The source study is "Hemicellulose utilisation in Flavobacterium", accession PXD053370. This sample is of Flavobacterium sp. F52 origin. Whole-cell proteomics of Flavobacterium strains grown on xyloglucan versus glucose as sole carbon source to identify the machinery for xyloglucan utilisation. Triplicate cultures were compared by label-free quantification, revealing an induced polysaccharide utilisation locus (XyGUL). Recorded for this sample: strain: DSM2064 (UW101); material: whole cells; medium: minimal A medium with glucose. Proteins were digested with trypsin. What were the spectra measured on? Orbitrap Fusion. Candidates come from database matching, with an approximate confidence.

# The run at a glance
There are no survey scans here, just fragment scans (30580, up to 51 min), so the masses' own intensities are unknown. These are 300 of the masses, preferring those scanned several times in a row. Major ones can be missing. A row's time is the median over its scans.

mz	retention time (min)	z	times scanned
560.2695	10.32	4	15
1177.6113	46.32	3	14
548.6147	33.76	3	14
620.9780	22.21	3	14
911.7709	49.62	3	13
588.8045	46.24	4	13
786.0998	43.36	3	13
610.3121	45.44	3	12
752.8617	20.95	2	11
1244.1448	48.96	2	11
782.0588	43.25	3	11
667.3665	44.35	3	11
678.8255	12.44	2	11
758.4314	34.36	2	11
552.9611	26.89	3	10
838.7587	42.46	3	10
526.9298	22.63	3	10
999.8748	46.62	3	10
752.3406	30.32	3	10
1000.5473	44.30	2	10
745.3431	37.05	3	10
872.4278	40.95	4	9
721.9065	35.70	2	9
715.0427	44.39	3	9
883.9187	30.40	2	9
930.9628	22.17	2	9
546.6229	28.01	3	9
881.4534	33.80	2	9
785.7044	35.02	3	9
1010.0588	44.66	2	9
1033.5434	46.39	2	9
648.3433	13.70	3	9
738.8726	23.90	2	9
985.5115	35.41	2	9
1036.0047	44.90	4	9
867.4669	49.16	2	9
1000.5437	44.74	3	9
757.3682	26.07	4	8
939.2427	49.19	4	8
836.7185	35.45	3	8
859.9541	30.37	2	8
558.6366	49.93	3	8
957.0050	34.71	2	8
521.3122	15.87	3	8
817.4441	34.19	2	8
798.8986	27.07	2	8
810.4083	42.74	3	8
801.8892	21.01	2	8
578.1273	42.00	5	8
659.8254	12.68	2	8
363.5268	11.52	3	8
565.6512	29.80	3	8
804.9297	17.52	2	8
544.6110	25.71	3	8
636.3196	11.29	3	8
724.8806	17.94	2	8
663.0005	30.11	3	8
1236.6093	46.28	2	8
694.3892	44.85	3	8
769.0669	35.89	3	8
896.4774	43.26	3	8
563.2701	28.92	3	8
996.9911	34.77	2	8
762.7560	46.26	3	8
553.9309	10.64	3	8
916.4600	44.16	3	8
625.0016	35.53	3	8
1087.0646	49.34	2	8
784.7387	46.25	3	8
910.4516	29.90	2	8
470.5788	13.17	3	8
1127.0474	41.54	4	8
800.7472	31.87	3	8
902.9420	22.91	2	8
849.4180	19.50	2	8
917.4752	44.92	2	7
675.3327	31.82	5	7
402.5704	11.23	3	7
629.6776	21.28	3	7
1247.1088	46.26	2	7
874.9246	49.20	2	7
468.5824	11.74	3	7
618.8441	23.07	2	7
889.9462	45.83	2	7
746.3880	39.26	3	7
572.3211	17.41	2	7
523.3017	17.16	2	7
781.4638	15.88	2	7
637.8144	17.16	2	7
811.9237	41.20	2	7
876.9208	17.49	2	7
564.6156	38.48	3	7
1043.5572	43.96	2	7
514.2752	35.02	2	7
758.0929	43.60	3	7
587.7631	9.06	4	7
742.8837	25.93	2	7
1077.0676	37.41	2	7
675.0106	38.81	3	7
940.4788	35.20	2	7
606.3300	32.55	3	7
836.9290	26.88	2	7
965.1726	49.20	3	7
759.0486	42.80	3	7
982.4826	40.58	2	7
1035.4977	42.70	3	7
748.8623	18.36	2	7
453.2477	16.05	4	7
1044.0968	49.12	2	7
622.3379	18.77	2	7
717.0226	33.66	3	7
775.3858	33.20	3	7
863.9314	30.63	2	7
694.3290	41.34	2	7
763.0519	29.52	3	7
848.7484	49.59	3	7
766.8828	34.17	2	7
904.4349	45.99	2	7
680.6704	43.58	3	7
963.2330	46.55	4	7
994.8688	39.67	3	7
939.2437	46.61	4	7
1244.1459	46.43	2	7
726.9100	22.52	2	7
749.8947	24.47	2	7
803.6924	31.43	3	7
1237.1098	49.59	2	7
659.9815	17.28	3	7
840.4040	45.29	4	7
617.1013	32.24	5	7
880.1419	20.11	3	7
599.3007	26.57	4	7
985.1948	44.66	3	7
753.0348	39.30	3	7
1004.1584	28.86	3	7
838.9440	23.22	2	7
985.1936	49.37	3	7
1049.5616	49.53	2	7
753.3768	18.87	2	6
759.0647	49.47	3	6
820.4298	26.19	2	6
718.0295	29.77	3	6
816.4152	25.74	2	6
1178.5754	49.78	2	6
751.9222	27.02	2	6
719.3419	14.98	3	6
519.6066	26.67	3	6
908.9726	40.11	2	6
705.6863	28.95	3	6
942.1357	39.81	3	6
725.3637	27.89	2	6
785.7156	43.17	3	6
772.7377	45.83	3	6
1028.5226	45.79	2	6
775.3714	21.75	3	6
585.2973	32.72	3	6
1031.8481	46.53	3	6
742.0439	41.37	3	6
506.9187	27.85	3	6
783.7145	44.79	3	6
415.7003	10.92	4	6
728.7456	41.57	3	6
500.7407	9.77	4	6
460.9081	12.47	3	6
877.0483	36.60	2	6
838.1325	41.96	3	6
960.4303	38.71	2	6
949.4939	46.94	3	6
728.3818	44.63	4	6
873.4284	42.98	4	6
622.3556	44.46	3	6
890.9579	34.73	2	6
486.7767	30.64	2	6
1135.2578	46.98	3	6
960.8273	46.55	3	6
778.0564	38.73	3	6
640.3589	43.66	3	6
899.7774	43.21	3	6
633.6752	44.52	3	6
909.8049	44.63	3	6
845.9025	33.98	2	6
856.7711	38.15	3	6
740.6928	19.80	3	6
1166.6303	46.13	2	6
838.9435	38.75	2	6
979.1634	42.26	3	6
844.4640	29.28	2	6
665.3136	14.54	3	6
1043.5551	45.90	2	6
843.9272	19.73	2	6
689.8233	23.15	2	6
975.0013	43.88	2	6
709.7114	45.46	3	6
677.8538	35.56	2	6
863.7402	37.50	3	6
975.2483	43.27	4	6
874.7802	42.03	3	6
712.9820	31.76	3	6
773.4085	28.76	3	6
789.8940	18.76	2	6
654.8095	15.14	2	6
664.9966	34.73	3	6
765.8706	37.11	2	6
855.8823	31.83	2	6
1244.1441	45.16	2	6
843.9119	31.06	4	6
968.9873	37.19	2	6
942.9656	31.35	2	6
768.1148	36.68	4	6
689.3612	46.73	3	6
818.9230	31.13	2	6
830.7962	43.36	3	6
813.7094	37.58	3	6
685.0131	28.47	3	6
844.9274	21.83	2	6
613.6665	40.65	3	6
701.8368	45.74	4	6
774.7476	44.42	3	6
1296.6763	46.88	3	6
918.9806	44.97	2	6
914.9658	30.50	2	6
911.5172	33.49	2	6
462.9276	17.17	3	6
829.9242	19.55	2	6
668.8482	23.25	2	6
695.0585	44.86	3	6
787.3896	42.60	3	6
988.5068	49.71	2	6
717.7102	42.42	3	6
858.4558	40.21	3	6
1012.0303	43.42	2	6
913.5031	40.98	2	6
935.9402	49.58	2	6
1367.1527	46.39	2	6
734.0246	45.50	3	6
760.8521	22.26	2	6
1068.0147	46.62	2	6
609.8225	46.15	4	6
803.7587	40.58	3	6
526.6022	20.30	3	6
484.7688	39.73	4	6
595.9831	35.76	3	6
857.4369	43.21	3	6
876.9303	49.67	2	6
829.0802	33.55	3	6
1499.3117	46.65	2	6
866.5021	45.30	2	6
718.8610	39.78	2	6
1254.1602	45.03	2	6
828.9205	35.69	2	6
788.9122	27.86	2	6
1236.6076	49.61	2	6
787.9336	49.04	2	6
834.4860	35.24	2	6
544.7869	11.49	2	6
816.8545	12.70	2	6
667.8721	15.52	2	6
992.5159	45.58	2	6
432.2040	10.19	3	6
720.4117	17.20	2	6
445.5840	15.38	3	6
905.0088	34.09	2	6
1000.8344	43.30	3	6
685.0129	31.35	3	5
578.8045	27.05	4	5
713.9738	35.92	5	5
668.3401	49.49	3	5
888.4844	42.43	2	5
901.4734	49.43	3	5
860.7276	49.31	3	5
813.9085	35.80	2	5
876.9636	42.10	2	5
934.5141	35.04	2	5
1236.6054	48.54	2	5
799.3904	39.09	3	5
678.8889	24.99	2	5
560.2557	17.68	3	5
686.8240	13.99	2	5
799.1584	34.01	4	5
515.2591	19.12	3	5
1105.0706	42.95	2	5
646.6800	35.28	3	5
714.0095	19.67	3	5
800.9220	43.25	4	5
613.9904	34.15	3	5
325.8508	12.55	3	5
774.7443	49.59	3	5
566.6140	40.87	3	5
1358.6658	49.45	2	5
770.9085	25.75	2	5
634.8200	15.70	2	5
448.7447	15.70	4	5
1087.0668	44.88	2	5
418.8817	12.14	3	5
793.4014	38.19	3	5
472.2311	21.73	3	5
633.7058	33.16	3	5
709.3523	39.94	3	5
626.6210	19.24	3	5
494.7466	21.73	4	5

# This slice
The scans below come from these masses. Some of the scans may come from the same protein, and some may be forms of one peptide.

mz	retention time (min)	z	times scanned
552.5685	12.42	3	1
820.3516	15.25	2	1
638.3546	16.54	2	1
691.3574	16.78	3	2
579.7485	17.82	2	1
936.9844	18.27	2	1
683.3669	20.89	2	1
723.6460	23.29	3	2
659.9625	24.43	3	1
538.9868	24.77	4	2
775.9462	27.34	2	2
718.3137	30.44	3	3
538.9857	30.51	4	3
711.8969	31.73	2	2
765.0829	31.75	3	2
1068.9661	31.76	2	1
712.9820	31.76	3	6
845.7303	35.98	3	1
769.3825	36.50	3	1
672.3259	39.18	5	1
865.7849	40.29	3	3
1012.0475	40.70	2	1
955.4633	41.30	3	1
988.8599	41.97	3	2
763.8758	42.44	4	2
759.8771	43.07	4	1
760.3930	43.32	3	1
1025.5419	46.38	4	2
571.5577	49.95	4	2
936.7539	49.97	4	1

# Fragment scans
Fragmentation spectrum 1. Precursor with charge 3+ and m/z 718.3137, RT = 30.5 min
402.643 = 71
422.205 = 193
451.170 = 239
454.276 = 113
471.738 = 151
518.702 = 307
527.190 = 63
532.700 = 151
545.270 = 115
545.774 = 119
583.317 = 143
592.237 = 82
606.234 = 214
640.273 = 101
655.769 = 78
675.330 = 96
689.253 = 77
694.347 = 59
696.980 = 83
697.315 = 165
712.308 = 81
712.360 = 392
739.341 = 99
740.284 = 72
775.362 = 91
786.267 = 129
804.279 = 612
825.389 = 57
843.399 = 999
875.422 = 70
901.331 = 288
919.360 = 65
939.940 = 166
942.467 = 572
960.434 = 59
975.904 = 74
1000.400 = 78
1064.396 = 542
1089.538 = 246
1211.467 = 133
Assigned peaks:
454.276: y4
583.317: y5
712.360: y6
843.399: y7
422.205: y7++
942.467: y8
471.738: y8++
1089.538: y9
545.270: y9++
675.330: y11++
689.253: b6
804.279: b7
402.643: b7++
901.331: b8
451.170: b8++
1064.396: b9
532.700: b9++
1211.467: b10
606.234: b10++
655.769: b11++
694.347: y6-H2O
825.389: y7-H2O
740.284: b7-CH4SO
786.267: b7-H2O
1000.400: b9-CH4SO
696.980: precursor-CH4SO+++
712.308: precursor-H2O+++
527.190: int. MEEH
545.774: y9++ iso1
697.315: precursor-CH4SO+++ iso1
Putative IDs:
#1 SM[Oxidation]THTDDPYFVMEEHLGK (99%)

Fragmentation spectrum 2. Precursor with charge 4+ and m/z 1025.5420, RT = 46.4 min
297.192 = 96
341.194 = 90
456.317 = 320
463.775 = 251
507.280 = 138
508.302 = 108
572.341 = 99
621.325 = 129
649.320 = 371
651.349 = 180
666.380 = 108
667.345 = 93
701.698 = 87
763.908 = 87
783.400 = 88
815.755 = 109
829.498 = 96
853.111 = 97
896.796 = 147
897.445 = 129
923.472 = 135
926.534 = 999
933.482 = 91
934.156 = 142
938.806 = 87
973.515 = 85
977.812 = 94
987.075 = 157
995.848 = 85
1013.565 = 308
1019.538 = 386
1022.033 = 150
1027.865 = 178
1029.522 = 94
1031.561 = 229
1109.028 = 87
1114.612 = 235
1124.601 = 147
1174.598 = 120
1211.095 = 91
Assigned peaks:
456.317: y4
926.534: y8
463.775: y8++
1013.565: y9
507.280: y9++
1114.612: y10
1031.561: y18++
666.380: b6
1019.538: b18++
897.445: b16-NH3++
649.320: int. PPDPLE
667.345: int. PPFEPV
Putative IDs:
#1 IIDPNLPTVLVYGHYDVQPPDPLELWTSPPFEPVIK (60%)
Source protein: Acetylornithine deacetylase/Succinyl-diaminopimelate desuccinylase (BB050_01256, A0A1G5B7J1, Flavobacterium anhuiense), if the peptide is right

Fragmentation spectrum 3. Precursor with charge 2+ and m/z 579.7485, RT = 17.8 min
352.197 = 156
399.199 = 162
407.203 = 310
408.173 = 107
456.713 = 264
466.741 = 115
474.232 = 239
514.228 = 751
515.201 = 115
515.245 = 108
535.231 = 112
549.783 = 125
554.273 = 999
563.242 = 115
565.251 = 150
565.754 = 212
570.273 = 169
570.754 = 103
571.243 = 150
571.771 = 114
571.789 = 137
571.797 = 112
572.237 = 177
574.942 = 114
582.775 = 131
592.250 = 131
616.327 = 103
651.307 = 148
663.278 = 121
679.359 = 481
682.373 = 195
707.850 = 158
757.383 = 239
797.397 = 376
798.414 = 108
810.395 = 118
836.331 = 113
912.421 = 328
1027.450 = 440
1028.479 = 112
Assigned peaks:
407.203: y3
554.273: y4
682.373: y5
797.397: y6
399.199: y6++
912.421: y7
456.713: y7++
1027.450: y8
514.228: y8++
571.243: precursor-NH3++
Putative IDs:
#1 MDDDKFTMR (99%)

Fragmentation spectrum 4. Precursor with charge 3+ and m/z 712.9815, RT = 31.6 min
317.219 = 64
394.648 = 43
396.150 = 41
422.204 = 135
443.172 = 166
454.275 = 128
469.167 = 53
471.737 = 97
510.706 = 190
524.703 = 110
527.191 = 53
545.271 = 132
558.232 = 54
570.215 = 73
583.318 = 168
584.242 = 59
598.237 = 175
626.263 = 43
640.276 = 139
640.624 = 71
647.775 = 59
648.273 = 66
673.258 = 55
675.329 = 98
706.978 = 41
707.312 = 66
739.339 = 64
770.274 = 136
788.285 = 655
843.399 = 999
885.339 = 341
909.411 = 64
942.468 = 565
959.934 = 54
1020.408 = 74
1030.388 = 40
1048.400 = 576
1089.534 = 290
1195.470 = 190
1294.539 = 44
Relative to scan 1, this peptide measures about 16.00 Da lighter. Recurring here: scan 1's y5, y7, y7++, y8, y8++, y9, y9++ and y11++. Shifted by that mass, divided by the ion's charge: that scan's b6 to 673.258, b7 to 788.285, b7++ to 394.648, b8 to 885.339, b8++ to 443.172.
Assigned peaks:
317.219: y3
454.275: y4
583.318: y5
843.399: y7
422.204: y7++
942.468: y8
471.737: y8++
1089.534: y9
545.271: y9++
675.329: y11++
909.411: y15++
959.934: y16++
558.232: b5
673.258: b6
788.285: b7
394.648: b7++
885.339: b8
443.172: b8++
1048.400: b9
524.703: b9++
1195.470: b10
598.237: b10++
1294.539: b11
647.775: b11++
770.274: b7-H2O
1030.388: b9-H2O
1020.408: a9
706.978: precursor-H2O+++
707.312: precursor-NH3+++
396.150: int. EEH
469.167: int. HTDD
527.191: int. MEEH
648.273: b11++ iso1
Putative IDs:
#1 SMTHTDDPYFVMEEHLGK (99%)

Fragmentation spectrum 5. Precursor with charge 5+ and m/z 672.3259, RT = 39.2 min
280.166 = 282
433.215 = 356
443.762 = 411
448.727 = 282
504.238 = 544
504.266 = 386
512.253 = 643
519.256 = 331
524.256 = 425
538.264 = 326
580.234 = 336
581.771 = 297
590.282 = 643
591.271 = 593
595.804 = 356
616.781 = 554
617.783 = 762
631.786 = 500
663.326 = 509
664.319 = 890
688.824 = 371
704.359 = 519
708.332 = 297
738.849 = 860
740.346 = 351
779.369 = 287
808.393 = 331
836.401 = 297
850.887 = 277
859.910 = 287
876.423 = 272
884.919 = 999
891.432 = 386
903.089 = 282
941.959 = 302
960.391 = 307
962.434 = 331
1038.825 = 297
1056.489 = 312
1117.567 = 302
Assigned peaks:
504.238: y4
591.271: y5
704.359: y6
962.434: y8
836.401: y14++
884.919: y15++
590.282: y15+++
631.786: b11++
738.849: b13++
876.423: y15-NH3++
580.234: int. PGFYD
708.332: int. PGFYDK
Putative IDs:
#1 MIASLHDENNHITIPGFYDKVEELSAEER (90%)
Source protein: Acetylornithine deacetylase/Succinyl-diaminopimelate desuccinylase (BB050_01256, A0A1G5B7J1, Flavobacterium anhuiense)

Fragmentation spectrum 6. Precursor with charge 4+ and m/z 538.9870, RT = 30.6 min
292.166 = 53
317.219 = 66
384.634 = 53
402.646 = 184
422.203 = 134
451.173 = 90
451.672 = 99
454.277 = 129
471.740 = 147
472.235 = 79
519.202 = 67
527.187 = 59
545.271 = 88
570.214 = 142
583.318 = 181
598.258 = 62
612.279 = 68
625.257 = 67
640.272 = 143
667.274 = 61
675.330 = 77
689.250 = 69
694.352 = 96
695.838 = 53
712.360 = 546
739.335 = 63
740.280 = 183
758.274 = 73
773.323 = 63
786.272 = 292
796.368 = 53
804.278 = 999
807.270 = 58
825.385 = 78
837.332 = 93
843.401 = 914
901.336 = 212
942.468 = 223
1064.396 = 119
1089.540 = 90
The same neutral mass as scan 1, in a different charge state and at about the same time. Recurring here: that scan's y6, y7, y7++, y8, y8++, y9, y9++ and y11++.
Assigned peaks:
317.219: y3
454.277: y4
583.318: y5
292.166: y5++
712.360: y6
843.401: y7
422.203: y7++
942.468: y8
471.740: y8++
1089.540: y9
545.271: y9++
675.330: y11++
689.250: b6
804.278: b7
402.646: b7++
901.336: b8
451.173: b8++
1064.396: b9
694.352: y6-H2O
825.385: y7-H2O
625.257: b6-CH4SO
740.280: b7-CH4SO
786.272: b7-H2O
837.332: b8-CH4SO
527.187: int. MEEH
451.672: b8++ iso1
Putative IDs:
#1 SM[Oxidation]THTDDPYFVMEEHLGK (99%)

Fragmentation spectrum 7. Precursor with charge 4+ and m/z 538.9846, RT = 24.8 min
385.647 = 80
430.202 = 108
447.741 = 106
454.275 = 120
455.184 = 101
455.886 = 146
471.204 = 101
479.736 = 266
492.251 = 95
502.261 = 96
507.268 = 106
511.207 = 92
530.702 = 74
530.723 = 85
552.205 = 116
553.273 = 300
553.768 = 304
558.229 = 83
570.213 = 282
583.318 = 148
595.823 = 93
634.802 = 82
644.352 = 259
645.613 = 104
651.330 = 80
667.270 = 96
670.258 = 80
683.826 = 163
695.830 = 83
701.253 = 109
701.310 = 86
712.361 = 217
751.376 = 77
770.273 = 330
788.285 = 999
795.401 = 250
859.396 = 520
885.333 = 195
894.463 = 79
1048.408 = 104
The same precursor as scan 6, but 6 min earlier. A modification may sit on another residue here, which would move the fragments between the two sites. Recurring here: that scan's y4, y5 and y6.
Assigned peaks:
454.275: y4
583.318: y5
712.361: y6
859.396: y7
430.202: y7++
479.736: y8++
553.273: y9++
634.802: y10++
455.886: y11+++
645.613: y16+++
558.229: b5
788.285: b7
885.333: b8
1048.408: b9
795.401: y7-CH4SO
894.463: y8-CH4SO
770.273: b7-H2O
385.647: b7-H2O++
455.184: int. THTD
471.204: int. MTHT
Putative IDs:
#1 SMTHTDDPYFVM[Oxidation]EEHLGK (99%)

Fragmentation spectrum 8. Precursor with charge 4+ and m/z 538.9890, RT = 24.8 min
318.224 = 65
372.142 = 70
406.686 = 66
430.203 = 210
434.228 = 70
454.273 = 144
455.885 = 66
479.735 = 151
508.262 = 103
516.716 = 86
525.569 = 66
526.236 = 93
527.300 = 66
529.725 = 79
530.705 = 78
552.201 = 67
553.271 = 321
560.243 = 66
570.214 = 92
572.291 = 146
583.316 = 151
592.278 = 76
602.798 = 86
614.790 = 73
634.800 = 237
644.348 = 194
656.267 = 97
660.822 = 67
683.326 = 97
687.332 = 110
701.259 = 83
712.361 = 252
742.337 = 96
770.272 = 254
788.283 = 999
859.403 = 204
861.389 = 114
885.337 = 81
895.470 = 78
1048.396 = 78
The same neutral mass as scan 1, in a different charge state, but 6 min earlier. A modification may sit on another residue here, which would move the fragments between the two sites. The peaks in common include that scan's y4, y5 and y6.
Assigned peaks:
454.273: y4
583.316: y5
712.361: y6
859.403: y7
430.203: y7++
479.735: y8++
553.271: y9++
634.800: y10++
683.326: y11++
455.885: y11+++
788.283: b7
885.337: b8
1048.396: b9
602.798: y10-CH4SO++
770.272: b7-H2O
Putative IDs:
#1 SMTHTDDPYFVM[Oxidation]EEHLGK (90%)

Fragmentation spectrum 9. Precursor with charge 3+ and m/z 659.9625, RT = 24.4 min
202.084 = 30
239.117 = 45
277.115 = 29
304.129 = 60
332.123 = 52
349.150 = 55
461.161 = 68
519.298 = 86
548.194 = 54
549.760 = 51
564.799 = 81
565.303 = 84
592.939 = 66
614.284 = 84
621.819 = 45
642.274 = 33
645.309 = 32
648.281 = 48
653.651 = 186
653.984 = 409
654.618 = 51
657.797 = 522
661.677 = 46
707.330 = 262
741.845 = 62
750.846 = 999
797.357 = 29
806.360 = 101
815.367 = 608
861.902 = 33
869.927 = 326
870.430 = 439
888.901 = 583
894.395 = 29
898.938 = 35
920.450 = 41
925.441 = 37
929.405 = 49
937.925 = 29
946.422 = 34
Assigned peaks:
519.298: y4
549.760: y9++
614.284: y10++
657.797: y11++
707.330: y12++
750.846: y13++
815.367: y14++
888.901: y15++
592.939: y15+++
202.084: b2
349.150: b3
741.845: y13-H2O++
806.360: y14-H2O++
332.123: b3-NH3
461.161: b4-NH3
548.194: b5-NH3
277.115: int. FE
Putative IDs:
#1 SNFESVSEEAYTDTSRR (99%)

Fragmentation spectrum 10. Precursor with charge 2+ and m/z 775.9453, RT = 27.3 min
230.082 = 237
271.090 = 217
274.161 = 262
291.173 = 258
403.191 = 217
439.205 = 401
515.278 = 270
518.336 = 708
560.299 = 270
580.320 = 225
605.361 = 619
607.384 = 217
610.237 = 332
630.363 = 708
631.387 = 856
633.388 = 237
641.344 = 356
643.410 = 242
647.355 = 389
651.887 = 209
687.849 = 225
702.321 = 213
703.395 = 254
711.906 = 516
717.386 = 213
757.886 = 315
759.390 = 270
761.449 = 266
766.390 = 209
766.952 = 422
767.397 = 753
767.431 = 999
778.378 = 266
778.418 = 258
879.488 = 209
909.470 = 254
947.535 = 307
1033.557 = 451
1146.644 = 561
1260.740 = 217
Assigned peaks:
631.387: y5
1033.557: y9
1146.644: y10
630.363: y11++
711.906: y12++
518.336: b4
605.361: b5
703.395: y12-NH3++
766.952: precursor-H2O++
767.431: precursor-NH3++
Putative IDs:
#1 KYLLSSLDQSLKR (99%)
Source protein: Aldo/keto reductase (NU08_0124, A0A444W456, Flavobacterium anhuiense)

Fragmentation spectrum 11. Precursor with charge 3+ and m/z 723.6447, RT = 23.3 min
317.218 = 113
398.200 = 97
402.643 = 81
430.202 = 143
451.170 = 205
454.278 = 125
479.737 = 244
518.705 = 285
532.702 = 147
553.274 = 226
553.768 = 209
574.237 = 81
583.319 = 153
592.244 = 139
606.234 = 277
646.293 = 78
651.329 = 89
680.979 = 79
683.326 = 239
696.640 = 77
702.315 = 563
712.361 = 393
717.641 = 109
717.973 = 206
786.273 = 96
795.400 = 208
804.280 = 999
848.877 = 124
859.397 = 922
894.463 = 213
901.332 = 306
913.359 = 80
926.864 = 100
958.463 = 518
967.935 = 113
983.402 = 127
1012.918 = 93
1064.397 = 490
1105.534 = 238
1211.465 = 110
Against scan 8, this peptide measures about 15.99 Da heavier. The peaks in common include scan 8's y4, y5, y6, y7, y7++, y8++, y9++ and y11++. Shifted by that mass: scan 8's b7 to 804.280, b8 to 901.332, b9 to 1064.397.
Assigned peaks:
317.218: y3
454.278: y4
583.319: y5
712.361: y6
859.397: y7
430.202: y7++
958.463: y8
479.737: y8++
1105.534: y9
553.274: y9++
683.326: y11++
848.877: y14++
967.935: y16++
804.280: b7
402.643: b7++
901.332: b8
451.170: b8++
1064.397: b9
532.702: b9++
1211.465: b10
606.234: b10++
926.864: b15++
983.402: b16++
795.400: y7-CH4SO
398.200: y7-CH4SO++
894.463: y8-CH4SO
651.329: y11-CH4SO++
786.273: b7-H2O
702.315: precursor-CH4SO+++
717.641: precursor-H2O+++
717.973: precursor-NH3+++
Putative IDs:
#1 SM[Oxidation]THTDDPYFVM[Oxidation]EEHLGK (99%)

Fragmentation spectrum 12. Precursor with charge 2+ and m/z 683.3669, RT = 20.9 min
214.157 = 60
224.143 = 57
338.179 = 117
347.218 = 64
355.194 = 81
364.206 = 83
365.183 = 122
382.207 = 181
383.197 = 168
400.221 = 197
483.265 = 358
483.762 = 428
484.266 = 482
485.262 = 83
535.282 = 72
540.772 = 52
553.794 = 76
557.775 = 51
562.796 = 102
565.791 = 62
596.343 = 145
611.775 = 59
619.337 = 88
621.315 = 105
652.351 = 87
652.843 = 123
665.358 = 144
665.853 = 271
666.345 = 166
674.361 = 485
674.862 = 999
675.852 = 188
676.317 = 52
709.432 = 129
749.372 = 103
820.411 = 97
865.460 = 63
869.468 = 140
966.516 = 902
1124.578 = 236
Assigned peaks:
483.265: y4
596.343: y5
709.432: y6
869.468: y7
966.516: y8
483.762: y8++
1124.578: y10
562.796: y10++
619.337: y11++
400.221: b4
553.794: y10-H2O++
224.143: b2-H2O
382.207: b4-H2O
383.197: b4-NH3
865.460: b8-H2O
565.791: b10-H2O++
214.157: a2
674.361: precursor-H2O++
674.862: precursor-NH3++
621.315: int. PC[Carbamidomethyl]LIH
749.372: int. PC[Carbamidomethyl]LIHQ
484.266: y8++ iso1
Putative IDs:
#1 QLGTPC[Carbamidomethyl]LIHQAK (99%)
Source protein: Aldo/keto reductase (NU08_0124, A0A444W456, Flavobacterium anhuiense)

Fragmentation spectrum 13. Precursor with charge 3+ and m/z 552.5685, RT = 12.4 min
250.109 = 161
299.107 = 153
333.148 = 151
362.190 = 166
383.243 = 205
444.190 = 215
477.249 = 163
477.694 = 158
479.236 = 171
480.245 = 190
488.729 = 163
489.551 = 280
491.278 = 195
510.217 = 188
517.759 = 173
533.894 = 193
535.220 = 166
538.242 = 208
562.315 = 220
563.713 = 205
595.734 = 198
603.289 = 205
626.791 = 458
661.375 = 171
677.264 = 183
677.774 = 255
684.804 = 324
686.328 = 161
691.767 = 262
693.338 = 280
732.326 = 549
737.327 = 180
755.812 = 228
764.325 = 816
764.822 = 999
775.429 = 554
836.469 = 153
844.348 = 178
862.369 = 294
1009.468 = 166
Assigned peaks:
383.243: y3
693.338: y5
1009.468: y8
626.791: y10++
764.325: y12++
563.713: b10++
732.326: y12-CH4SO++
755.812: y12-NH3++
764.822: y12++ iso1
Putative IDs:
#1 GAC[Carbamidomethyl]DDKGQMYM[Oxidation]HVK (85%)
#2 GAC[Carbamidomethyl]DDKGQM[Oxidation]YMHVK (5%)
The peaks do not settle the modification site.
Source protein: Acetylornithine deacetylase/Succinyl-diaminopimelate desuccinylase (BB050_01256, A0A1G5B7J1, Flavobacterium anhuiense)

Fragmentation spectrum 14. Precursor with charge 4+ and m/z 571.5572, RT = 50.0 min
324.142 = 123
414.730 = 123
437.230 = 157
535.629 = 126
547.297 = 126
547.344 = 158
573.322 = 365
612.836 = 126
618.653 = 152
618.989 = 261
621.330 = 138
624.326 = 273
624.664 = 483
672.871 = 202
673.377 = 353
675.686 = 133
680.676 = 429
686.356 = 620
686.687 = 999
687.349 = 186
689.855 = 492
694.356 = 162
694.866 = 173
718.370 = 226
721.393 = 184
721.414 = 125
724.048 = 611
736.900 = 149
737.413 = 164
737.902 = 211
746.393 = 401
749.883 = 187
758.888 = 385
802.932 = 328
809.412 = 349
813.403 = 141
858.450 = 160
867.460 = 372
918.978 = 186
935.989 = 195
Assigned peaks:
547.344: y5
672.871: y12++
736.900: y13++
867.460: y15++
935.989: y16++
624.326: y16+++
686.356: y17+++
724.048: y18+++
858.450: y15-H2O++
437.230: int. LWH
624.664: y16+++ iso1
686.687: y17+++ iso1
Putative IDs:
#1 ILWHNFQGNLRDEIVISTK (90%)
Source protein: Aldo/keto reductase (NU08_0124, A0A444W456, Flavobacterium anhuiense)

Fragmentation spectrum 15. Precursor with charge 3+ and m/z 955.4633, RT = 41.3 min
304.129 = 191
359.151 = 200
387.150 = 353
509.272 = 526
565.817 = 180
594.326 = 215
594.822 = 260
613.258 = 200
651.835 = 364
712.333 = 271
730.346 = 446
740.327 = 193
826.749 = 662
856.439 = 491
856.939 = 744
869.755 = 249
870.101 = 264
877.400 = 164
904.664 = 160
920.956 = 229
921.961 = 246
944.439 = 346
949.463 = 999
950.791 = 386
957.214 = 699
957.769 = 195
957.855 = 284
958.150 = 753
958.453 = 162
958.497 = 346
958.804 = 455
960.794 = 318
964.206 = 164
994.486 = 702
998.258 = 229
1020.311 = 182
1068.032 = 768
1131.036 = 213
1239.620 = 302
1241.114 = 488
Assigned peaks: no assignments
Putative IDs: unknown

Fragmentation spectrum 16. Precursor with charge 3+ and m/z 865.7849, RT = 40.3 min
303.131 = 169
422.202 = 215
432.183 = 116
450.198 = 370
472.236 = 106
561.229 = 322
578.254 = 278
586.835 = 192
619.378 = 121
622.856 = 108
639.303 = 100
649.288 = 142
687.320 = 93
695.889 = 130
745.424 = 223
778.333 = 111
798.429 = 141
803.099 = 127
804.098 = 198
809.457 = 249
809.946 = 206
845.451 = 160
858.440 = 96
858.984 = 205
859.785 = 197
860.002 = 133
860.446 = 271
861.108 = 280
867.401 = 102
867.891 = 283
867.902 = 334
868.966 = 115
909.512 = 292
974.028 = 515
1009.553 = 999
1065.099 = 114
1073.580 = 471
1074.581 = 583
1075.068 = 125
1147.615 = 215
Assigned peaks:
619.378: y5
586.835: y10++
695.889: y12++
745.424: y13++
809.457: y14++
858.984: y15++
909.512: y16++
974.028: y17++
1009.553: y18++
1073.580: y19++
303.131: b3
450.198: b4
578.254: b5
649.288: b6
778.333: b7
432.183: b4-H2O
561.229: b5-NH3
422.202: a4
859.785: precursor-H2O+++
Putative IDs:
#1 TSNFQAETVQVFAPVNKDILM[Oxidation]VK (99%)

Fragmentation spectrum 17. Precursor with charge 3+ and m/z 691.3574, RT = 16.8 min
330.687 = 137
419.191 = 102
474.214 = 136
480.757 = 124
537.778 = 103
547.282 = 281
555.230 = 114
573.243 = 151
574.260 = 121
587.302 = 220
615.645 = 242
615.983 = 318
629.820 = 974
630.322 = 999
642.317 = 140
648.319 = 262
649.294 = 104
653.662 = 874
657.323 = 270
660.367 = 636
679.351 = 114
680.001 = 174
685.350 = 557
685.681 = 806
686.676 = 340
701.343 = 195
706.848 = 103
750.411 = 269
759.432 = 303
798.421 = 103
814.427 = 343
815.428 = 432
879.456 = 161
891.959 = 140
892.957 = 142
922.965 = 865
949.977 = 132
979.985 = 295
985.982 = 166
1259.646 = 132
Assigned peaks:
419.191: y3
547.282: y4
660.367: y5
330.687: y5++
759.432: y6
480.757: y8++
537.778: y9++
629.820: y11++
750.411: y13++
879.456: y15++
922.965: y16++
615.645: y16+++
979.985: y17++
653.662: y17+++
573.243: b5
701.343: b6
814.427: b7
657.323: b12++
706.848: b13++
891.959: b16++
648.319: b12-H2O++
685.350: precursor-H2O+++
685.681: precursor-NH3+++
474.214: int. SEEK
615.983: y16+++ iso1
630.322: y11++ iso1
Putative IDs:
#1 INSEEKIPSNNSVIKEDR (99%)

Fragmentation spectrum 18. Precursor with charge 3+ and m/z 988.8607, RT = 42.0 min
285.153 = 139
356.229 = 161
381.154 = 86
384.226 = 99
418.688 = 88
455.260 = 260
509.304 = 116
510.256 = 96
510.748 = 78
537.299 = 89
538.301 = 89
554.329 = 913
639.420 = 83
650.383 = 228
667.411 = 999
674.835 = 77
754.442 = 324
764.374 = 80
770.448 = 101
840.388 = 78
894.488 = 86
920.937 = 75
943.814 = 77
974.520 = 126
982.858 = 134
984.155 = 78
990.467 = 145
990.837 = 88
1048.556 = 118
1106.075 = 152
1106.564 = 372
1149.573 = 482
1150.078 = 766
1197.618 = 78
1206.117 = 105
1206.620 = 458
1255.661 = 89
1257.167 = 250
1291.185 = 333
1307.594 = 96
Assigned peaks:
1048.556: y22++
1106.075: y23++
1149.573: y24++
1206.117: y25++
1255.661: y26++
1291.185: y27++
285.153: b3
384.226: b4
455.260: b5
554.329: b6
667.411: b7
754.442: b8
1197.618: y25-NH3++
537.299: b6-NH3
650.383: b7-NH3
356.229: a4
639.420: a7
982.858: precursor-H2O+++
1150.078: y24++ iso1
Putative IDs:
#1 GNLVAVISN[Deamidated]GTAVLGLGDIGPEAGKPVMEGK (55%)

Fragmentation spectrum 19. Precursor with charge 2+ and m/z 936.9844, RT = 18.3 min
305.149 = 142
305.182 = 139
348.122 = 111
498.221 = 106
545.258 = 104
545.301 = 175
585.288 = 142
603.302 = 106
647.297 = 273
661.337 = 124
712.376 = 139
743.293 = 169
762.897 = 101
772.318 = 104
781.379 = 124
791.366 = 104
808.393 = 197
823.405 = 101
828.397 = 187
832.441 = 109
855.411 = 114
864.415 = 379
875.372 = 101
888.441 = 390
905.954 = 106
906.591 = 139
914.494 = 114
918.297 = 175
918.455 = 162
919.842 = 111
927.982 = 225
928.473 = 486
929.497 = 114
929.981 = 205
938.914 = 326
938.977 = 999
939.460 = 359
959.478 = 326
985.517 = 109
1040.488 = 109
Assigned peaks:
647.297: y6
888.441: y8
959.478: y9
823.405: y16++
914.494: b9
855.411: b17-NH3++
927.982: precursor-H2O++
928.473: precursor-NH3++
Putative IDs:
#1 VKTSEANAIAIQGENEAK (90%)

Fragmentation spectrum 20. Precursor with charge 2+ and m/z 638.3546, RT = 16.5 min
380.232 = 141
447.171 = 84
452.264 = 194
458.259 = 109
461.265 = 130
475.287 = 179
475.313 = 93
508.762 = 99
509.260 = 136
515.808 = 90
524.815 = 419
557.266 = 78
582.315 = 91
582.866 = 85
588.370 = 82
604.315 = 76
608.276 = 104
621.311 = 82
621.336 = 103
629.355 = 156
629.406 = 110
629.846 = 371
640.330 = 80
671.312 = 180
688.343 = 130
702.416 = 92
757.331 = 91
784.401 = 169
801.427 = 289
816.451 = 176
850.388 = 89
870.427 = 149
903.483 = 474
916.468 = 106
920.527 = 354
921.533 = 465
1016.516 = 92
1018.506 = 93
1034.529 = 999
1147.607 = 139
Assigned peaks:
475.287: y4
588.370: y5
702.416: y6
816.451: y7
903.483: y8
1034.529: y9
1147.607: y10
688.343: b6
801.427: b7
1016.516: b9
508.762: b9++
458.259: y4-NH3
671.312: b6-NH3
784.401: b7-NH3
629.355: precursor-H2O++
629.846: precursor-NH3++
Putative IDs:
#1 KLMSNNINTIK (99%)

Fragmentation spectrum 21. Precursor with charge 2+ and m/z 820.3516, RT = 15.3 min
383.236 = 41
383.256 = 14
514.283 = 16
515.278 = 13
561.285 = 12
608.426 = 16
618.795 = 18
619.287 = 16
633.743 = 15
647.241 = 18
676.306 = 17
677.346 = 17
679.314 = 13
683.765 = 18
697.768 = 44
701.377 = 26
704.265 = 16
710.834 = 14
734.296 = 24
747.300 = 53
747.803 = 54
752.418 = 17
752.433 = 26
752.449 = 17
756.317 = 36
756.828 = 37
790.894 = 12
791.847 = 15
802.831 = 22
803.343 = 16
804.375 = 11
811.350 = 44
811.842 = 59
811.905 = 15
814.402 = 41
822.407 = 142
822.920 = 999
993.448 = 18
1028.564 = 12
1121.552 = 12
Relative to scan 13, the neutral mass is about 16.00 Da lighter. Recurring here: that scan's y3. Shifted by that mass, divided by the ion's charge: that scan's y5 to 677.346, y10++ to 618.795, y12++ to 756.317.
Assigned peaks:
383.236: y3
514.283: y4
677.346: y5
993.448: y8
1121.552: y9
561.285: y9++
618.795: y10++
676.306: y11++
756.317: y12++
791.847: y13++
647.241: b6
704.265: b7
697.768: b12++
747.300: b13++
747.803: y12-NH3++
811.350: precursor-H2O++
811.842: precursor-NH3++
Putative IDs:
#1 GAC[Carbamidomethyl]DDKGQMYMHVK (99%)
Source protein: Acetylornithine deacetylase/Succinyl-diaminopimelate desuccinylase (BB050_01256, A0A1G5B7J1, Flavobacterium anhuiense)

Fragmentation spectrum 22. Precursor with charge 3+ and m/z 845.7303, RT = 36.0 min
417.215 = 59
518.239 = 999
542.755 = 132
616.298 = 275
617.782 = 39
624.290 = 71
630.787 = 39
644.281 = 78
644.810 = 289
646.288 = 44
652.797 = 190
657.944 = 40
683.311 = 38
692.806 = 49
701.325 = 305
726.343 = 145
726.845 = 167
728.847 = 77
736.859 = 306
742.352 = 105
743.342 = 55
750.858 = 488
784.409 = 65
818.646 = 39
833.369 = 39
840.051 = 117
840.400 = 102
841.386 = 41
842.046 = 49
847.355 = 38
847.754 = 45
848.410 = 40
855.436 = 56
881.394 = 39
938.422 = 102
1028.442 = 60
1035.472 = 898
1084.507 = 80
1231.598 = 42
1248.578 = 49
Assigned peaks:
881.394: y8
938.422: y9
1035.472: y10
518.239: y10++
1231.598: y12
616.298: y12++
644.810: y13++
726.343: y14++
784.409: b7
855.436: b8
1084.507: b10
542.755: b10++
624.290: b11++
652.797: b12++
701.325: b13++
750.858: b14++
644.281: b12-NH3++
692.806: b13-NH3++
742.352: b14-NH3++
840.051: precursor-NH3+++
417.215: int. YGPV
726.845: y14++ iso1
Putative IDs:
#1 GITHFDLANN[Deamidated]YGPVPGSAEENFGK (60%)
#2 GITHFDLAN[Deamidated]NYGPVPGSAEENFGK (30%)
The peaks do not settle the modification site.
Source protein: Aldo/keto reductase (NU08_0124, A0A444W456, Flavobacterium anhuiense)

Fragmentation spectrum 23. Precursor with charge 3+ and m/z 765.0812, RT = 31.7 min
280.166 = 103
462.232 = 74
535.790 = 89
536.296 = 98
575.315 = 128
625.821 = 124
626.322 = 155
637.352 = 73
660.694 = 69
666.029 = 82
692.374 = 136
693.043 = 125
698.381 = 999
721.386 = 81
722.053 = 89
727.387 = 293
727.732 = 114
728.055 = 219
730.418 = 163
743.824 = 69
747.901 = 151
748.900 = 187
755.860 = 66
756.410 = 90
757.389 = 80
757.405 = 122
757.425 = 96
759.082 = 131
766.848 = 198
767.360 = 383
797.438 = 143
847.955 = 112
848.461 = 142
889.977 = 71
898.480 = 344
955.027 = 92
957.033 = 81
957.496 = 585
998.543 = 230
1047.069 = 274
Assigned peaks:
730.418: y7
747.901: y14++
797.438: y15++
847.955: y16++
898.480: y17++
955.027: y18++
998.543: y19++
666.029: y19+++
1047.069: y20++
698.381: y20+++
727.387: y21+++
889.977: y17-NH3++
280.166: b3-H2O
759.082: precursor-H2O+++
848.461: y16++ iso1
Putative IDs:
#1 LSPSLTTVSQHGIEIGEVAAKR (90%)

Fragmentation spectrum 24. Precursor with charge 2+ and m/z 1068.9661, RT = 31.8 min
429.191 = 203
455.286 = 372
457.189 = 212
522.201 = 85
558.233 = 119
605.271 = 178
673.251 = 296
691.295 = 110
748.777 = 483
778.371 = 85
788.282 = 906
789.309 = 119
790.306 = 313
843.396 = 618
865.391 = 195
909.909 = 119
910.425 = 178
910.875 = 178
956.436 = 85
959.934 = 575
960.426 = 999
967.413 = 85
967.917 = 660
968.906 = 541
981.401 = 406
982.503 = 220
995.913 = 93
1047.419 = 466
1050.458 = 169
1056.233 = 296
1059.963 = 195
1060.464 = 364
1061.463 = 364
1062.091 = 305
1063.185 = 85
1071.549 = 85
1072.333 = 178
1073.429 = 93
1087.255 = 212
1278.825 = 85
Same neutral mass as scan 4, at another charge and at about the same time. Shared peaks include scan 4's b5, b6, b7, y7 and y16++.
Assigned peaks:
843.396: y7
959.934: y16++
457.189: b4
558.233: b5
673.251: b6
788.282: b7
910.875: b15++
967.413: b16++
995.913: b17++
1071.549: y9-H2O
429.191: a4
1059.963: precursor-H2O++
1060.464: precursor-NH3++
Putative IDs:
#1 SMTHTDDPYFVMEEHLGK (99%)

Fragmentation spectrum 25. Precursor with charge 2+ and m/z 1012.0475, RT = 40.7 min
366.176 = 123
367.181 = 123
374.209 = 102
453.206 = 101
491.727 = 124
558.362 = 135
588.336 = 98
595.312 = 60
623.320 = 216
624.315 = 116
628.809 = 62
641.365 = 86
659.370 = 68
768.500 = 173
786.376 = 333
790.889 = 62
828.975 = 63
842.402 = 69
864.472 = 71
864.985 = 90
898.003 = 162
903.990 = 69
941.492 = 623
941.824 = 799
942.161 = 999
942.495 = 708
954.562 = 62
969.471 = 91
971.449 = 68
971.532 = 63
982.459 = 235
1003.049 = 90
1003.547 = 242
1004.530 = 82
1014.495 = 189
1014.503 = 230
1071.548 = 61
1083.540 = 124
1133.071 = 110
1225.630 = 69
Assigned peaks:
558.362: y5
768.500: y7
898.003: y18++
366.176: b3
453.206: b4
623.320: b6
786.376: b7
971.449: b10
1003.049: precursor-H2O++
1003.547: precursor-NH3++
Putative IDs:
#1 DLHSGLYGGAVANPINILAK (90%)
Source protein: Acetylornithine deacetylase/Succinyl-diaminopimelate desuccinylase (BB050_01256, A0A1G5B7J1, Flavobacterium anhuiense)

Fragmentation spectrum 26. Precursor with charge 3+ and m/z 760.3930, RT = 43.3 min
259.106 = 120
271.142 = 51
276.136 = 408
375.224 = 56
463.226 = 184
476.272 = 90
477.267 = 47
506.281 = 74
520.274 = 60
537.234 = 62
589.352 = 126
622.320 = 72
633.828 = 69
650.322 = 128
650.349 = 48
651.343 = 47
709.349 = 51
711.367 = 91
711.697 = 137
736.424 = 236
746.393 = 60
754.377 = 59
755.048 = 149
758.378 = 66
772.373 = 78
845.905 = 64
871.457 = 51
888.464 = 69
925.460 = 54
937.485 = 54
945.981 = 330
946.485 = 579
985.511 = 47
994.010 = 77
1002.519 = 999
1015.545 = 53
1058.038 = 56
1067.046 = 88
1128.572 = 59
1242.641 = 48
Assigned peaks:
375.224: y3
476.272: y4
589.352: y5
736.424: y6
1128.572: y9
888.464: y15++
945.981: y16++
1002.519: y17++
276.136: b2
925.460: b8
463.226: b8++
633.828: b11++
772.373: b13++
845.905: b14++
1067.046: b18++
937.485: y16-NH3++
994.010: y17-NH3++
259.106: b2-NH3
1058.038: b18-H2O++
754.377: precursor-H2O+++
946.485: y16++ iso1
Putative IDs:
#1 FQIN[Deamidated]GNHLILDNYFLTDIK (95%)

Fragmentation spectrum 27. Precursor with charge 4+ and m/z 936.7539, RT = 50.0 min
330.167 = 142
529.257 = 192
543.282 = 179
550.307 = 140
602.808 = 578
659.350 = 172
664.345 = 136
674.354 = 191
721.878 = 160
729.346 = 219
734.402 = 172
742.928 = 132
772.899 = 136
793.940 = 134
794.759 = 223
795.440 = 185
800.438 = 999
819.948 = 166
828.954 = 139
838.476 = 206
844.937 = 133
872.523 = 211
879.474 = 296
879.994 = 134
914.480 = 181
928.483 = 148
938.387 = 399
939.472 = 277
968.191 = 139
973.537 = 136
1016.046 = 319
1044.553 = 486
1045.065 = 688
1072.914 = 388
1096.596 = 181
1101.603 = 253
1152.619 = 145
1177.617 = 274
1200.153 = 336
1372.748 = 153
Assigned peaks:
872.523: y7
742.928: y13++
879.474: y16++
1016.046: y19++
734.402: y21+++
1200.153: y23++
800.438: y23+++
968.191: y27+++
330.167: b3
529.257: b5
729.346: b7
543.282: b10++
721.878: b13++
828.954: b15++
1044.553: b20++
664.345: b12-H2O++
819.948: b15-H2O++
Putative IDs:
#1 TLDQAEALDKFLPTIGSSVTATIALEADDEILVKR (90%)

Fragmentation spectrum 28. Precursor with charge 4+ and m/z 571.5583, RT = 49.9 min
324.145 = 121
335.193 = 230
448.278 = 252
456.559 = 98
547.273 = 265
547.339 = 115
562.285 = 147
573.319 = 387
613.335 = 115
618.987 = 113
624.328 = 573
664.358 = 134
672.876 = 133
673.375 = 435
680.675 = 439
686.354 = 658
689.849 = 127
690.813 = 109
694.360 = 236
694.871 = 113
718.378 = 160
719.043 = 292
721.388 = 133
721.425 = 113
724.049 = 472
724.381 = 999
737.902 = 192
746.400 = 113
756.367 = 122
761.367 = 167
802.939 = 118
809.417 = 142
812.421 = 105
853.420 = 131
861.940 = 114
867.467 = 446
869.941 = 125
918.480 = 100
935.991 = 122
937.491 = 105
Same precursor as scan 14 and at about the same time. The peaks in common include that scan's y5, y12++, y15++, y16++, y16+++, y17+++ and y18+++.
Assigned peaks:
335.193: y3
448.278: y4
547.339: y5
672.876: y12++
867.467: y15++
935.991: y16++
624.328: y16+++
686.354: y17+++
724.049: y18+++
664.358: b5
918.480: b15++
547.273: b9-NH3++
724.381: y18+++ iso1
Putative IDs:
#1 ILWHNFQGNLRDEIVISTK (99%)
Source protein: Aldo/keto reductase (NU08_0124, A0A444W456, Flavobacterium anhuiense)

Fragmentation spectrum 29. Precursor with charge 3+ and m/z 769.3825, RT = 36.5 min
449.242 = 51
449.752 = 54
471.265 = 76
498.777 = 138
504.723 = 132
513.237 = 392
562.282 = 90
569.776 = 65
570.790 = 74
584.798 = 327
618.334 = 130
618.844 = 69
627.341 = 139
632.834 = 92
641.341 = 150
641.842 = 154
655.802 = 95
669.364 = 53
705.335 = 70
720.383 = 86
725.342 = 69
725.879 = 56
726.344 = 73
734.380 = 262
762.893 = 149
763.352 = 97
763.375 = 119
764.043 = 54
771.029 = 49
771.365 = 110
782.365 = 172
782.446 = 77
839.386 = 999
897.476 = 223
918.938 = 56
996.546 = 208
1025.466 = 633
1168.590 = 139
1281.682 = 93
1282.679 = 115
Assigned peaks:
562.282: y6
725.342: y7
782.365: y8
839.386: y9
1025.466: y10
513.237: y10++
569.776: y11++
655.802: y13++
705.335: y14++
471.265: b4
669.364: b6
782.446: b7
897.476: b8
449.242: b8++
996.546: b9
498.777: b9++
1168.590: b11
584.798: b11++
1281.682: b12
641.341: b12++
734.380: b13++
762.893: b14++
504.723: y10-NH3++
632.834: b12-NH3++
763.375: precursor-H2O+++
641.842: b12++ iso1
1282.679: b12 iso1
Putative IDs:
#1 NSIRPTLDVN[Deamidated]GIWGGYTGEGAK (95%)
Source protein: Acetylornithine deacetylase/Succinyl-diaminopimelate desuccinylase (BB050_01256, A0A1G5B7J1, Flavobacterium anhuiense)

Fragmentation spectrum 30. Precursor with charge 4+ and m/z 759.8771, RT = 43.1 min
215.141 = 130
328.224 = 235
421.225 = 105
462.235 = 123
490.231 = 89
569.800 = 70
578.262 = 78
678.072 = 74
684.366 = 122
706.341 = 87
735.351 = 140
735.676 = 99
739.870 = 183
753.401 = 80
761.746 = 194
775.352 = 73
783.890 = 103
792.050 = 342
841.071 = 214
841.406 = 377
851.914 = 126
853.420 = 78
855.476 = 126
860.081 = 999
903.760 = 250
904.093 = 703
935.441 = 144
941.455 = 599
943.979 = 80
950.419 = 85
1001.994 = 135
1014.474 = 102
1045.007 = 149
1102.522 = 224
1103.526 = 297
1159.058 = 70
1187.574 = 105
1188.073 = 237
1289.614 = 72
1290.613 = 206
Assigned peaks:
684.366: y5
569.800: y9++
739.870: y12++
851.914: y14++
943.979: y16++
1045.007: y18++
1102.522: y19++
735.351: y19+++
1159.058: y20++
1187.574: y21++
792.050: y21+++
841.071: y22+++
1289.614: y23++
860.081: y23+++
903.760: y24+++
678.072: y24++++
941.455: y25+++
706.341: y25++++
215.141: b2
328.224: b3
841.406: y22+++ iso1
904.093: y24+++ iso1
1188.073: y21++ iso1
Putative IDs:
#1 TILMGFGLDSDAIHSPNEHFGIFNYLK (99%)
Source protein: Acetylornithine deacetylase/Succinyl-diaminopimelate desuccinylase (BB050_01256, A0A1G5B7J1, Flavobacterium anhuiense)

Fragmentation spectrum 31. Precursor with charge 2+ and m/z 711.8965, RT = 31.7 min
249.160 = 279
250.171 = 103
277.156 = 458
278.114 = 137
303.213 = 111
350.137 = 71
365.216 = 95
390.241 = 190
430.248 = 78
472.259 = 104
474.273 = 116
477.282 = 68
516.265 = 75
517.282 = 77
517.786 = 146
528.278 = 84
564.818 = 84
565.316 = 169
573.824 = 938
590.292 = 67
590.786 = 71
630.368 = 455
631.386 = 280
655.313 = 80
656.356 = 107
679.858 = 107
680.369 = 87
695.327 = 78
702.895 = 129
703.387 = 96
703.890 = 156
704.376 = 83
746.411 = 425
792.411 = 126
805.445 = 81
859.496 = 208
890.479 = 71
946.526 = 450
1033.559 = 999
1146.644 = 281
Relative to scan 10, the neutral mass is about 128.10 Da lighter. Recurring here: scan 10's y5, y9, y10 and y11++. Shifted by that mass: scan 10's b4 to 390.241 (b3 here).
Assigned peaks:
303.213: y2
631.386: y5
746.411: y6
859.496: y7
430.248: y7++
946.526: y8
1033.559: y9
517.282: y9++
1146.644: y10
573.824: y10++
630.368: y11++
277.156: b2
390.241: b3
792.411: b7
564.818: y10-H2O++
565.316: y10-NH3++
249.160: a2
702.895: precursor-H2O++
703.387: precursor-NH3++
703.890: precursor-NH3++ iso1
Putative IDs:
#1 YLLSSLDQSLKR (99%)
Source protein: Aldo/keto reductase (NU08_0124, A0A444W456, Flavobacterium anhuiense)

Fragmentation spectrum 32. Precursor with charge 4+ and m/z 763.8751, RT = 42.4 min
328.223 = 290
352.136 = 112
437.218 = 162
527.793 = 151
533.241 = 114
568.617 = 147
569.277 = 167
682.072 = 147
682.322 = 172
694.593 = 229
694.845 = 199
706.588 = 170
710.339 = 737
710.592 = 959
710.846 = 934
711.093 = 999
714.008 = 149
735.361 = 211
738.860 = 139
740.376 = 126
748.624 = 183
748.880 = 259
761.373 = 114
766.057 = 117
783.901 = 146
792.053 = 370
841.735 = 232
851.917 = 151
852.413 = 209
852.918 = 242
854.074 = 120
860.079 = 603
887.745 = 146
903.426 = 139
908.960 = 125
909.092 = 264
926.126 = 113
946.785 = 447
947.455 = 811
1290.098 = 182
Against scan 30, this peptide measures about 15.99 Da heavier. Recurring here: that scan's b3, y14++, y21+++ and y23+++. Moved by the same mass, divided by the ion's charge: that scan's y24+++ to 909.092, y24++++ to 682.072, y25+++ to 946.785, y25++++ to 710.339.
Assigned peaks:
851.917: y14++
792.053: y21+++
860.079: y23+++
909.092: y24+++
682.072: y24++++
946.785: y25+++
710.339: y25++++
328.223: b3
682.322: y24++++ iso1
710.592: y25++++ iso1
710.846: y25++++ iso2
711.093: y25++++ iso3
852.413: y14++ iso1
852.918: y14++ iso2
Putative IDs:
#1 TILM[Oxidation]GFGLDSDAIHSPNEHFGIFNYLK (60%)
Source protein: Acetylornithine deacetylase/Succinyl-diaminopimelate desuccinylase (BB050_01256, A0A1G5B7J1, Flavobacterium anhuiense), if the peptide is right

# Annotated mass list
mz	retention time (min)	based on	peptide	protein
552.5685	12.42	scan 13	GAC[Carbamidomethyl]DDKGQMYM[Oxidation]HVK (site uncertain)	Acetylornithine deacetylase/Succinyl-diaminopimelate desuccinylase (A0A1G5B7J1)
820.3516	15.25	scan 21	GAC[Carbamidomethyl]DDKGQMYMHVK	Acetylornithine deacetylase/Succinyl-diaminopimelate desuccinylase (A0A1G5B7J1)
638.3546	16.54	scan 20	KLMSNNINTIK	-
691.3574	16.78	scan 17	INSEEKIPSNNSVIKEDR	-
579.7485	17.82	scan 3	MDDDKFTMR	-
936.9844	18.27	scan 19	VKTSEANAIAIQGENEAK	-
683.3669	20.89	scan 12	QLGTPC[Carbamidomethyl]LIHQAK	Aldo/keto reductase (A0A444W456)
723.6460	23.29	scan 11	SM[Oxidation]THTDDPYFVM[Oxidation]EEHLGK	-
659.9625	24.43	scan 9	SNFESVSEEAYTDTSRR	-
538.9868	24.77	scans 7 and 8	SMTHTDDPYFVM[Oxidation]EEHLGK	-
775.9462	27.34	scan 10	KYLLSSLDQSLKR	Aldo/keto reductase (A0A444W456)
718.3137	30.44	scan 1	SM[Oxidation]THTDDPYFVMEEHLGK	-
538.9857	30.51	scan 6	SM[Oxidation]THTDDPYFVMEEHLGK	-
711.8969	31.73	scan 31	YLLSSLDQSLKR	Aldo/keto reductase (A0A444W456)
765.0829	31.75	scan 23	LSPSLTTVSQHGIEIGEVAAKR	-
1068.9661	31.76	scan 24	SMTHTDDPYFVMEEHLGK	-
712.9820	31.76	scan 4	SMTHTDDPYFVMEEHLGK	-
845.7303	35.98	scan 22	GITHFDLANN[Deamidated]YGPVPGSAEENFGK (site uncertain)	Aldo/keto reductase (A0A444W456)
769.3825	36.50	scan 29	NSIRPTLDVN[Deamidated]GIWGGYTGEGAK	Acetylornithine deacetylase/Succinyl-diaminopimelate desuccinylase (A0A1G5B7J1)
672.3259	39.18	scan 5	MIASLHDENNHITIPGFYDKVEELSAEER	Acetylornithine deacetylase/Succinyl-diaminopimelate desuccinylase (A0A1G5B7J1)
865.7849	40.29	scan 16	TSNFQAETVQVFAPVNKDILM[Oxidation]VK	-
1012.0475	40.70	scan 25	DLHSGLYGGAVANPINILAK	Acetylornithine deacetylase/Succinyl-diaminopimelate desuccinylase (A0A1G5B7J1)
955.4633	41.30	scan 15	unknown	-
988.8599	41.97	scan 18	GNLVAVISN[Deamidated]GTAVLGLGDIGPEAGKPVMEGK (uncertain)	-
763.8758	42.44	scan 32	TILM[Oxidation]GFGLDSDAIHSPNEHFGIFNYLK (uncertain)	Acetylornithine deacetylase/Succinyl-diaminopimelate desuccinylase (A0A1G5B7J1), if the peptide is right
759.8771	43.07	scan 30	TILMGFGLDSDAIHSPNEHFGIFNYLK	Acetylornithine deacetylase/Succinyl-diaminopimelate desuccinylase (A0A1G5B7J1)
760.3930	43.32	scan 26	FQIN[Deamidated]GNHLILDNYFLTDIK	-
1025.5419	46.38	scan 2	IIDPNLPTVLVYGHYDVQPPDPLELWTSPPFEPVIK (uncertain)	Acetylornithine deacetylase/Succinyl-diaminopimelate desuccinylase (A0A1G5B7J1), if the peptide is right
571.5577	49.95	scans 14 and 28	ILWHNFQGNLRDEIVISTK	Aldo/keto reductase (A0A444W456)
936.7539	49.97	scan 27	TLDQAEALDKFLPTIGSSVTATIALEADDEILVKR	-

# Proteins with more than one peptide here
- Scans 5, 13, 21, 25, 29 and 30: 5 peptides of Acetylornithine deacetylase/Succinyl-diaminopimelate desuccinylase (BB050_01256, A0A1G5B7J1, Flavobacterium anhuiense). These scans cover residues 122-135, 216-264, 298-319 and 419-445 of its 462 residues. Scans 2 and 32 may belong here too.
- Scans 10, 12, 14, 22, 28 and 31: 5 peptides of Aldo/keto reductase (NU08_0124, A0A444W456, Flavobacterium anhuiense). These scans cover residues 44-86, 103-115 and 173-184 of its 318 residues.